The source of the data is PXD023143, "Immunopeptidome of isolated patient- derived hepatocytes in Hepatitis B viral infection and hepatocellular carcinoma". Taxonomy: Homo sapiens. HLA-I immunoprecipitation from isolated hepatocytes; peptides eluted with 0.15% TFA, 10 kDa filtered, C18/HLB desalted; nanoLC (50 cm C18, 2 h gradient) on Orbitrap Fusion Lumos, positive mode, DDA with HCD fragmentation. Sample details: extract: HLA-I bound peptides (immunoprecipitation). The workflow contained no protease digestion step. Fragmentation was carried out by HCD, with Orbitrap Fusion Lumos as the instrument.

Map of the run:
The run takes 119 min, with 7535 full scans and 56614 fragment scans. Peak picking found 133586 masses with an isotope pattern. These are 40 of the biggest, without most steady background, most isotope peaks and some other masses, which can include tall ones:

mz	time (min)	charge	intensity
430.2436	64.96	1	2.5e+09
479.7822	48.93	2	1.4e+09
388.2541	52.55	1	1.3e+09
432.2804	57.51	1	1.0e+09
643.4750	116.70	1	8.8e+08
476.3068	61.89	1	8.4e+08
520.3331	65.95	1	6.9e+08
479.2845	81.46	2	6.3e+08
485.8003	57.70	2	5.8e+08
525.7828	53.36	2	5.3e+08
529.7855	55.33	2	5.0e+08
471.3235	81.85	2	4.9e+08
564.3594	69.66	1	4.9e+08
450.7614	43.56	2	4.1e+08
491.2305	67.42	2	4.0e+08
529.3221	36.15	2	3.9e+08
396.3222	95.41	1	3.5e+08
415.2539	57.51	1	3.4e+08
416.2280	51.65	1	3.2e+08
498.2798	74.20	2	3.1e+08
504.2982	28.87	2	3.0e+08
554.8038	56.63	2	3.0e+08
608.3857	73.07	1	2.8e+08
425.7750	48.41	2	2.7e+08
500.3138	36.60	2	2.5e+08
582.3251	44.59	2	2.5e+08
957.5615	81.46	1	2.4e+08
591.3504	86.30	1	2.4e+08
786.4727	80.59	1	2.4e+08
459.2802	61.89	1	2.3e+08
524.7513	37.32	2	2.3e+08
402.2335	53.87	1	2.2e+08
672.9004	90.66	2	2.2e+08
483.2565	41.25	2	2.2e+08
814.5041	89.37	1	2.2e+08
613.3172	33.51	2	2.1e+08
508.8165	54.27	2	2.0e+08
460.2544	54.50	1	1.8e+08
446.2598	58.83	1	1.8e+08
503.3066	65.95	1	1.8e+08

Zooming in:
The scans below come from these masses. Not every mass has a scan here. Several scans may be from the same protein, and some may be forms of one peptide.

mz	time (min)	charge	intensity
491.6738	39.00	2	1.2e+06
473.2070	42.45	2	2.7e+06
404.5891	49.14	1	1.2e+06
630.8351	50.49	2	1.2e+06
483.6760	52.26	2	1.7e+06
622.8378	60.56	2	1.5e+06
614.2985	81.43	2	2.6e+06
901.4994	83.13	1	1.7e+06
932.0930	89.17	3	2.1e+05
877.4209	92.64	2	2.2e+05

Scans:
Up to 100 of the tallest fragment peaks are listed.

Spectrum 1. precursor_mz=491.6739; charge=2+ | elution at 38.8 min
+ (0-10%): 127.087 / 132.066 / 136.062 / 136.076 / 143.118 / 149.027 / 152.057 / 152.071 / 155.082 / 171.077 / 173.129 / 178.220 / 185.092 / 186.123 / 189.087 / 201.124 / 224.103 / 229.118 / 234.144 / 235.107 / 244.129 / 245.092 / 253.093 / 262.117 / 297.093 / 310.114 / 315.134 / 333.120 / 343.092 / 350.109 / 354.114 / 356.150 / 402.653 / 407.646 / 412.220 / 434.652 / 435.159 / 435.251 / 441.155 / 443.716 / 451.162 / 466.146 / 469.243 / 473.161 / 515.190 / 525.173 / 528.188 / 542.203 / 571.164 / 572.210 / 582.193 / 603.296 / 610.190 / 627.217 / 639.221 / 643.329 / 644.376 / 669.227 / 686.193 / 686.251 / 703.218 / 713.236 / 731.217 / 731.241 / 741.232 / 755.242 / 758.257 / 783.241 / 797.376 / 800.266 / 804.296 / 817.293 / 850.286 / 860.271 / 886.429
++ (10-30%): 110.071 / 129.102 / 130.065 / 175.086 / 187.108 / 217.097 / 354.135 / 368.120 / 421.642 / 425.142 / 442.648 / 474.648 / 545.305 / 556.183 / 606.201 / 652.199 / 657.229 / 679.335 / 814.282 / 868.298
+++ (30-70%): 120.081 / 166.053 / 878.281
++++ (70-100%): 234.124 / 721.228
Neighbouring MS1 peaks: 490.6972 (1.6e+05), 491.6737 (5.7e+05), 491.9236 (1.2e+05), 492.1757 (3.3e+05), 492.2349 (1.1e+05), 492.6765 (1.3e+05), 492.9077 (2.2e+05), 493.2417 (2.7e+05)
Interpreted peaks: 166.053 y(1) +M[Oxidation]; 297.093 y(2) +M; 354.114 y(3) +G; 606.201 y(5) +DH; 721.228 y(6) +D; 868.298 y(7) +F; 434.652 y(7)++; 262.117 b(2) +NF; 686.251 b(6); 817.293 b(7) +M; 473.161 y(4)-H2O; 542.203 y(5)-CH4SO; 657.229 y(6)-CH4SO; 703.218 y(6)-H2O; 804.296 y(7)-CH4SO; 850.286 y(7)-H2O; 402.653 y(7)-CH4SO++; 245.092 b(2)-NH3; 669.227 b(6)-NH3; 800.266 b(7)-NH3; 234.124 a(2); 310.114 internal DHG; 368.120 internal DDH; 425.142 internal DDHG; 441.155 internal DHGM; 515.190 internal FDDH; 110.071 imm. H; 120.081 imm. F
Top candidate: NFDDHGMM[Oxidation], near certain, 99%

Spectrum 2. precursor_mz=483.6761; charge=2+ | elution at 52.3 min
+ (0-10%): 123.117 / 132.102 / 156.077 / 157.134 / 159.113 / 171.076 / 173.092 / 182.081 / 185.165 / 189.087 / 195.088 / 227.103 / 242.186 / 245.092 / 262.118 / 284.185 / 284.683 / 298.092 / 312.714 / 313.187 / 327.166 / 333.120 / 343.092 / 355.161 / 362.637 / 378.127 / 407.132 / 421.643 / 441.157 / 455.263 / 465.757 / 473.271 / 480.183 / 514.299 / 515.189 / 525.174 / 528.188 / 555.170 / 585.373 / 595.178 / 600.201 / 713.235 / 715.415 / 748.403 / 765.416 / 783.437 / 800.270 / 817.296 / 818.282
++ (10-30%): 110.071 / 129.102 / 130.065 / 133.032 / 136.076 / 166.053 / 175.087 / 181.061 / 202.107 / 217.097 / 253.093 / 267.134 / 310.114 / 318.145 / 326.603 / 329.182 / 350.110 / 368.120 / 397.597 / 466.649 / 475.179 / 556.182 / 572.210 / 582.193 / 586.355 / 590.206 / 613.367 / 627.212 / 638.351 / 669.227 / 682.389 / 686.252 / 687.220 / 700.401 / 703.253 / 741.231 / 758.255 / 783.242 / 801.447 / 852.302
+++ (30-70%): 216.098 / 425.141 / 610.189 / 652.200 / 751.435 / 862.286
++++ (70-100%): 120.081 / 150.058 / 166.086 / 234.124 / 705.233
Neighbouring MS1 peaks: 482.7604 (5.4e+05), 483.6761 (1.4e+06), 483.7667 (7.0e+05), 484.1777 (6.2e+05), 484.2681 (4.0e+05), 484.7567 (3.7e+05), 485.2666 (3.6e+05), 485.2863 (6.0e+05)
Relative to scan 1, this peptide measures about 16.00 Da lighter. Recurring here: scan 1's b(2), b(6) and b(7). Moved by the same mass: that scan's y(1) to 150.058, y(5) to 590.206, y(6) to 705.233, y(7) to 852.302.
Interpreted peaks: 150.058 y(1) +M; 475.179 y(4) +HGM; 590.206 y(5) +D; 705.233 y(6) +D; 852.302 y(7) +F; 262.118 b(2) +NF; 686.252 b(6); 817.296 b(7) +M; 687.220 y(6)-H2O; 245.092 b(2)-NH3; 669.227 b(6)-NH3; 800.270 b(7)-NH3; 234.124 a(2); 310.114 internal DHG; 368.120 internal DDH; 378.127 internal FDD; 425.141 internal DDHG; 441.157 internal DHGM; 515.189 internal FDDH; 110.071 imm. H; 120.081 imm. F
Top candidate: NFDDHGMM, near certain, 99%

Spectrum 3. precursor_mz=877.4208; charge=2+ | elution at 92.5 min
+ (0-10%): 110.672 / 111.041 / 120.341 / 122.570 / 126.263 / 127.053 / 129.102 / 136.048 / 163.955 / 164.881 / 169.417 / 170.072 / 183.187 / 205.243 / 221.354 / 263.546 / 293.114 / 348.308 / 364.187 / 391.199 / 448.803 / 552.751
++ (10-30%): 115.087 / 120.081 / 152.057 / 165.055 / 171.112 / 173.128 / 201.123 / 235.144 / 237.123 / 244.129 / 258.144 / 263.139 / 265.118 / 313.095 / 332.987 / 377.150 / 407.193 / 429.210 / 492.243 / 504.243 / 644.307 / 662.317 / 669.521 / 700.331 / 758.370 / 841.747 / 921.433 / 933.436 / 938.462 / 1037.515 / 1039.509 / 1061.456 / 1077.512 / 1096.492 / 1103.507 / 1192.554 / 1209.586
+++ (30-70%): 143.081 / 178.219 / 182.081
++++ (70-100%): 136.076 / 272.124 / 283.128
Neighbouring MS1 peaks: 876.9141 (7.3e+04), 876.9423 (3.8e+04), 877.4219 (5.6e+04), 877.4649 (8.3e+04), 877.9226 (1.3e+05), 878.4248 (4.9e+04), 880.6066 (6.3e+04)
Interpreted peaks: 182.081 y(1) +Y; 283.128 y(2) +T; 143.081 b(2) +AA; 272.124 b(3) +E; 933.436 b(9); 1096.492 b(10) +Y; 1209.586 b(11) +L; 265.118 y(2)-H2O; 364.187 y(3)-H2O; 700.331 b(7)-H2O; 1192.554 b(11)-NH3; 115.087 a(2); 244.129 a(3); 173.128 internal VT-CO; 201.123 internal VT; 235.144 internal YV-CO; 263.139 internal YV; 293.114 internal EY; 391.199 internal NYL; 492.243 internal TNYL; 662.317 internal PSVTNY; 136.076 imm. Y
Top candidate: AAEYPSVTNYLYVTY, near certain, 99%

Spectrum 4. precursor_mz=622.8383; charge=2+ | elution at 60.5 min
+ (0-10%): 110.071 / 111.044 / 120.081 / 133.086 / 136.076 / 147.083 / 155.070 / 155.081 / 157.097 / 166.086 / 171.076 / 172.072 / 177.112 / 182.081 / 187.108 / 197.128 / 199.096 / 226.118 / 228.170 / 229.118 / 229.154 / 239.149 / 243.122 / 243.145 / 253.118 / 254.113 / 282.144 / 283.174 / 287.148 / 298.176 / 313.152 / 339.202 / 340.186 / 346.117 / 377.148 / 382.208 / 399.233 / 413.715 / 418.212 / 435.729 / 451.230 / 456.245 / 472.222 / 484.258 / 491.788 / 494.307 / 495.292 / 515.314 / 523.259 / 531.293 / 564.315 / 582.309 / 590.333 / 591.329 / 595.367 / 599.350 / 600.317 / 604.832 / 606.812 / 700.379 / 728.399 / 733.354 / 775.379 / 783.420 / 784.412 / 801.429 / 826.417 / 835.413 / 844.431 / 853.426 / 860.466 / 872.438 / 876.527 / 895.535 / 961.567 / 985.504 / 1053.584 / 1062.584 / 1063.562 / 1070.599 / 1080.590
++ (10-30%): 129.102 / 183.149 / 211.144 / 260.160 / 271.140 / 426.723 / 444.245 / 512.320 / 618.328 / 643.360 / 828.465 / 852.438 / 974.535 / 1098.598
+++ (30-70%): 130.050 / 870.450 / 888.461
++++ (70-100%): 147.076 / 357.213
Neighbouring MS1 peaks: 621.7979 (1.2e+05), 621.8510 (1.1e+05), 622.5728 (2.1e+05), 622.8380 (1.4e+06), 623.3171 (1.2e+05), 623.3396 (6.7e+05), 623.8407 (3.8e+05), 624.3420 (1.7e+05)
Interpreted peaks: 147.076 y(1) +Q; 260.160 y(2) +L; 357.213 y(3) +P; 444.245 y(4) +S; 733.354 y(7) +MGT; 974.535 y(9) +KI; 172.072 b(2) +NG; 271.140 b(3) +V; 399.233 b(4) +K; 512.320 b(5) +I; 643.360 b(6) +M; 700.379 b(7) +G; 801.429 b(8) +T; 888.461 b(9) +S; 1098.598 b(11) +PL; 130.050 y(1)-NH3; 339.202 y(3)-H2O; 340.186 y(3)-NH3; 254.113 b(3)-NH3; 382.208 b(4)-NH3; 494.307 b(5)-H2O; 495.292 b(5)-NH3; 783.420 b(8)-H2O; 870.450 b(9)-H2O; 435.729 b(9)-H2O++; 484.258 b(10)-H2O++; 1080.590 b(11)-H2O; 243.145 a(3); 860.466 a(9); 1070.599 a(11); 129.102 internal GV-CO; 157.097 internal GV; 183.149 internal PL-CO; 211.144 internal PL; 228.170 internal VK; 298.176 internal SPL; 377.148 internal MGTS
Top candidate: NGVKIMGTSPLQ, near certain, 99%

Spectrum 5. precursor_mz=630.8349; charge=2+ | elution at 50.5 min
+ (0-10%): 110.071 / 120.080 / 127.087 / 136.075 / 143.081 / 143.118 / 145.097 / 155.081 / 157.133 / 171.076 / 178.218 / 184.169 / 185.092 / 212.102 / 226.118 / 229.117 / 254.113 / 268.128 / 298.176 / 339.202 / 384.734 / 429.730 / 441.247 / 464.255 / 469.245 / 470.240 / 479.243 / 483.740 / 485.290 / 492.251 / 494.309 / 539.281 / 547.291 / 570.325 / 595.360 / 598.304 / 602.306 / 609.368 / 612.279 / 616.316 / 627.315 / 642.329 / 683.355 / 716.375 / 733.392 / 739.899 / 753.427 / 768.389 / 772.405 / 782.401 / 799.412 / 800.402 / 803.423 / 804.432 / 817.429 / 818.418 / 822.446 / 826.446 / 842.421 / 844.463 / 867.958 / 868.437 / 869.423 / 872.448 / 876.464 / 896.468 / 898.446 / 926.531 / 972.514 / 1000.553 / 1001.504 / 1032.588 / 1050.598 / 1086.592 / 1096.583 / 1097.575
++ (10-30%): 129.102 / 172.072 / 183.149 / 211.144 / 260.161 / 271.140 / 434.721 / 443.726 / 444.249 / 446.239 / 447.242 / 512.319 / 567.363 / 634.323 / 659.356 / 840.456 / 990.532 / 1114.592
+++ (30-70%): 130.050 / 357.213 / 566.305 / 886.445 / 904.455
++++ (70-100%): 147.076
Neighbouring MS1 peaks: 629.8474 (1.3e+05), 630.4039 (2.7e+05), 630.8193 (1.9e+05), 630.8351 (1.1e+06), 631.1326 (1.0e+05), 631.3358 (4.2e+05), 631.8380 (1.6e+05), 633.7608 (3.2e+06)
Relative to scan 4, the neutral mass is about 15.99 Da heavier. Shared peaks include that scan's b(2), b(3), b(5), y(1), y(2), y(3) and y(4). Shifted by that mass: scan 4's b(6) to 659.356, b(7) to 716.375, b(8) to 817.429, b(9) to 904.455, b(11) to 1114.592.
Interpreted peaks: 147.076 y(1) +Q; 260.161 y(2) +L; 357.213 y(3) +P; 444.249 y(4) +S; 990.532 y(9); 172.072 b(2) +NG; 271.140 b(3) +V; 512.319 b(5) +KI; 659.356 b(6) +M[Oxidation]; 716.375 b(7) +G; 817.429 b(8) +T; 904.455 b(9) +S; 1001.504 b(10) +P; 1114.592 b(11) +L; 130.050 y(1)-NH3; 339.202 y(3)-H2O; 926.531 y(9)-CH4SO; 972.514 y(9)-H2O; 254.113 b(3)-NH3; 494.309 b(5)-H2O; 595.360 b(6)-CH4SO; 642.329 b(6)-NH3; 753.427 b(8)-CH4SO; 799.412 b(8)-H2O; 800.402 b(8)-NH3; 840.456 b(9)-CH4SO; 886.445 b(9)-H2O; 443.726 b(9)-H2O++; 492.251 b(10)-H2O++; 1050.598 b(11)-CH4SO; 1096.583 b(11)-H2O; 1097.575 b(11)-NH3; 876.464 a(9); 1086.592 a(11); 183.149 internal PL-CO; 185.092 internal SP; 211.144 internal PL; 298.176 internal SPL
Top candidate: NGVKIM[Oxidation]GTSPLQ, near certain, 99%

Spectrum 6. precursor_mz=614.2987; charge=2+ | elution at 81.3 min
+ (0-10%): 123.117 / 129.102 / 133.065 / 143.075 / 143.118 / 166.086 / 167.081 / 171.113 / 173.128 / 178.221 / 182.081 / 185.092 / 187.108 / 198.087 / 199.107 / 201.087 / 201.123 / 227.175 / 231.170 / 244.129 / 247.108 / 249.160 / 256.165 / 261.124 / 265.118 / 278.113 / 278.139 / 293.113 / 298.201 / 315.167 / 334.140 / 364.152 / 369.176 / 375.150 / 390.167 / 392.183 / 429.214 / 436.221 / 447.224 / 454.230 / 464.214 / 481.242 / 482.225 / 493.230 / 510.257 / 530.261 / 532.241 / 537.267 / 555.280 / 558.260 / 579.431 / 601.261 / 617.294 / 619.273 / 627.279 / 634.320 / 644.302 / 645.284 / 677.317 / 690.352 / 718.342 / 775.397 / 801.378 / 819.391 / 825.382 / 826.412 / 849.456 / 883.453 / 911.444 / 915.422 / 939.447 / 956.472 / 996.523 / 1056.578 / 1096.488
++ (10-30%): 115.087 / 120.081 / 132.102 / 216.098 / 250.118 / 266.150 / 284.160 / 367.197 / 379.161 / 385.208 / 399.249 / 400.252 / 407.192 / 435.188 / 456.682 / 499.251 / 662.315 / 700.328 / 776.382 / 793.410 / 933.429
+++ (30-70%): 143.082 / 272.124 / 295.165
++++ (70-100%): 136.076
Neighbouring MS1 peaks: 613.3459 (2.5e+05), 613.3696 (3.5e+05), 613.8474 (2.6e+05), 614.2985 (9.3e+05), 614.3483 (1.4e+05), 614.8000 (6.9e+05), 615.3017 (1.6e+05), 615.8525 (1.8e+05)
Against scan 3, this peptide measures about 526.24 Da lighter. Recurring here: that scan's b(2), b(3), b(9) and b(10).
Interpreted peaks: 132.102 y(1) +L; 295.165 y(2) +Y; 510.257 y(4) +TN; 793.410 y(7) +PSV; 956.472 y(8) +Y; 143.082 b(2) +AA; 272.124 b(3) +E; 435.188 b(4) +Y; 532.241 b(5) +P; 619.273 b(6) +S; 718.342 b(7) +V; 819.391 b(8) +T; 933.429 b(9) +N; 1096.488 b(10) +Y; 392.183 y(3)-NH3; 493.230 y(4)-NH3; 775.397 y(7)-H2O; 776.382 y(7)-NH3; 939.447 y(8)-NH3; 601.261 b(6)-H2O; 700.328 b(7)-H2O; 801.378 b(8)-H2O; 915.422 b(9)-H2O; 115.087 a(2); 244.129 a(3); 407.192 a(4); 167.081 internal PS-H2O; 173.128 internal VT-CO; 185.092 internal PS; 187.108 internal SV; 198.087 internal TN-H2O; 201.087 internal AE; 201.123 internal VT; 216.098 internal TN; 250.118 internal NY-CO; 261.124 internal YP; 265.118 internal EY-CO; 266.150 internal PSV-H2O; 278.113 internal NY; 284.160 internal PSV; 293.113 internal EY; 315.167 internal VTN; 364.152 internal AEY; 379.161 internal TNY; 385.208 internal PSVT; 390.167 internal EYP; 447.224 internal YPSV; 499.251 internal PSVTN; 662.315 internal PSVTNY; 136.076 imm. Y
Top candidate: AAEYPSVTNYL, near certain, 99%

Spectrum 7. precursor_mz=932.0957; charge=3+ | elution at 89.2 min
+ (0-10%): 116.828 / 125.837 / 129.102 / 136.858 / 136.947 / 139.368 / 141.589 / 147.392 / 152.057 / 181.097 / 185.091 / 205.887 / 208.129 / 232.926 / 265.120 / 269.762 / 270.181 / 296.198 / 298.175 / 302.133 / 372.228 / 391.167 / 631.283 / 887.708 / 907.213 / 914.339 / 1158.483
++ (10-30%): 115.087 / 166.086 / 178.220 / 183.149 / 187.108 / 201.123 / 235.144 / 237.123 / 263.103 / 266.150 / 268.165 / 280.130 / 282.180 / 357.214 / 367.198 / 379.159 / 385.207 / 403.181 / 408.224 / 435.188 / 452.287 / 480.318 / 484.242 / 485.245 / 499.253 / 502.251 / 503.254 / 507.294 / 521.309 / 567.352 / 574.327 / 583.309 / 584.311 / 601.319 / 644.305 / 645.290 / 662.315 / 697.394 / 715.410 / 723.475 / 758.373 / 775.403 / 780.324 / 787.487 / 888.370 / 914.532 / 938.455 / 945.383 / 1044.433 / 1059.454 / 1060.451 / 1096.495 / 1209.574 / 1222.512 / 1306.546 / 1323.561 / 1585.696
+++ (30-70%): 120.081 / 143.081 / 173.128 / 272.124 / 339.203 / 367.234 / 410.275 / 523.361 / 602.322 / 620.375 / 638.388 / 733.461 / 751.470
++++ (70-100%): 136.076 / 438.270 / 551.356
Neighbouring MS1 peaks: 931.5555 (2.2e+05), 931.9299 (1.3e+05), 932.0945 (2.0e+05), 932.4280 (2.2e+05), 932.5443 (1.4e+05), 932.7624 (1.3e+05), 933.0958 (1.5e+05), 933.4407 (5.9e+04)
Against scan 3, this peptide measures about 1040.44 Da heavier. Shared peaks include that scan's b(2), b(3), b(10) and b(11). Shifted by that mass: that scan's y(1) to 1222.512 (y(10) here), y(2) to 1323.561 (y(11) here).
Interpreted peaks: 166.086 y(1) +F; 280.130 y(2) +N; 631.283 y(5) +HDV; 1059.454 y(9); 1222.512 y(10) +Y; 1323.561 y(11) +T; 1585.696 y(13) +YV; 143.081 b(2) +AA; 272.124 b(3) +E; 435.188 b(4) +Y; 1096.495 b(10); 1209.574 b(11) +L; 263.103 y(2)-NH3; 115.087 a(2); 379.159 internal TNY; 385.207 internal PSVT; 499.253 internal PSVTN; 662.315 internal PSVTNY; 120.081 imm. F; 136.076 imm. Y; 1060.451 y(9) isotope
Top candidate: AAEYPSVTNYLYVTYNGQEHDVNF, near certain, 99%
Probably co-isolated: APIGVISLY, 1+, precursor 932.55. Ions: 282.180 b(3); 339.203 b(4); 438.270 b(5); 551.356 b(6); 638.388 b(7); 751.470 b(8)

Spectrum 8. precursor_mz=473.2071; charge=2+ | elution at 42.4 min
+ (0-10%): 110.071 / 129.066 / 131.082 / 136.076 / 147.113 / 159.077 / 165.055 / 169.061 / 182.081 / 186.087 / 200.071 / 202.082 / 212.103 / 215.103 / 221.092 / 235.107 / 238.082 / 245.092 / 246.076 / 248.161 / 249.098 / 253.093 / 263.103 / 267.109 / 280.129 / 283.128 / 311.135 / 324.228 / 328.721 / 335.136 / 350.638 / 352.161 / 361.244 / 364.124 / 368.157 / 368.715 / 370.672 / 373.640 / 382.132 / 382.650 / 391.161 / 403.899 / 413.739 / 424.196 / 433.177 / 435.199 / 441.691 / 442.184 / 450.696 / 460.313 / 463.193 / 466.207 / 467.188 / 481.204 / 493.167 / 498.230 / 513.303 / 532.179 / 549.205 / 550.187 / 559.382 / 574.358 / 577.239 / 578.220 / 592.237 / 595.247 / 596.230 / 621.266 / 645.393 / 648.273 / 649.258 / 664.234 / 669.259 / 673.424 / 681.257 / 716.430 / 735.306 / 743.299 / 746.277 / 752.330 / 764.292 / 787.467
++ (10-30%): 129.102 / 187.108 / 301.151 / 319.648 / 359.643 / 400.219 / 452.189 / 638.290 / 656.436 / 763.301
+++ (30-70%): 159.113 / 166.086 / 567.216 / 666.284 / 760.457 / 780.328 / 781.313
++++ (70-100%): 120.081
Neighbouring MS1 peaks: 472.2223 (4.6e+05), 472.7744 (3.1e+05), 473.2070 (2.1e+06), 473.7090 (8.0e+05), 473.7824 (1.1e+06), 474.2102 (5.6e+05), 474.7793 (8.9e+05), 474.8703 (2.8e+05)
Interpreted peaks: 166.086 y(1) +F; 280.129 y(2) +N; 186.087 b(2) +GQ; 452.189 b(4) +EH; 567.216 b(5) +D; 666.284 b(6) +V; 780.328 b(7) +N; 263.103 y(2)-NH3; 743.299 y(6)-NH3; 169.061 b(2)-NH3; 549.205 b(5)-H2O; 550.187 b(5)-NH3; 648.273 b(6)-H2O; 649.258 b(6)-NH3; 763.301 b(7)-NH3; 424.196 a(4); 638.290 a(6); 752.330 a(7); 352.161 internal HDV; 466.207 internal HDVN; 481.204 internal EHDV; 110.071 imm. H; 120.081 imm. F
Top candidate: GQEHDVNF, near certain, 99%
Probably co-isolated: SVSNVVITK, 2+, precursor 473.78. Ions: 147.113 y(1); 187.108 b(2); 248.161 y(2); 361.244 y(3); 460.313 y(4); 559.382 y(5); 673.424 y(6); 760.457 y(7)

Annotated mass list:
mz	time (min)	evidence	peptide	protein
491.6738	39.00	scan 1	NFDDHGMM[Oxidation]	CPS1
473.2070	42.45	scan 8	GQEHDVNF	CPS1
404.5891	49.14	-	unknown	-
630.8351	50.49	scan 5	NGVKIM[Oxidation]GTSPLQ	CPS1
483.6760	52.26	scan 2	NFDDHGMM	CPS1
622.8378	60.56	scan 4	NGVKIMGTSPLQ	CPS1
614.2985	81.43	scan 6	AAEYPSVTNYL	CPS1
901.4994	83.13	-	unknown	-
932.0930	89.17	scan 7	AAEYPSVTNYLYVTYNGQEHDVNF	CPS1
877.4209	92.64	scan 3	AAEYPSVTNYLYVTY	CPS1

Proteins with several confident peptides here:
- Scans 1, 2, 3, 4, 5, 6, 7 and 8: 6 peptides of Carbamoyl-phosphate synthase [ammonia], mitochondrial (CPS1, P31327). These scans cover residues 948-977 and 1071-1082 of its 1500 residues.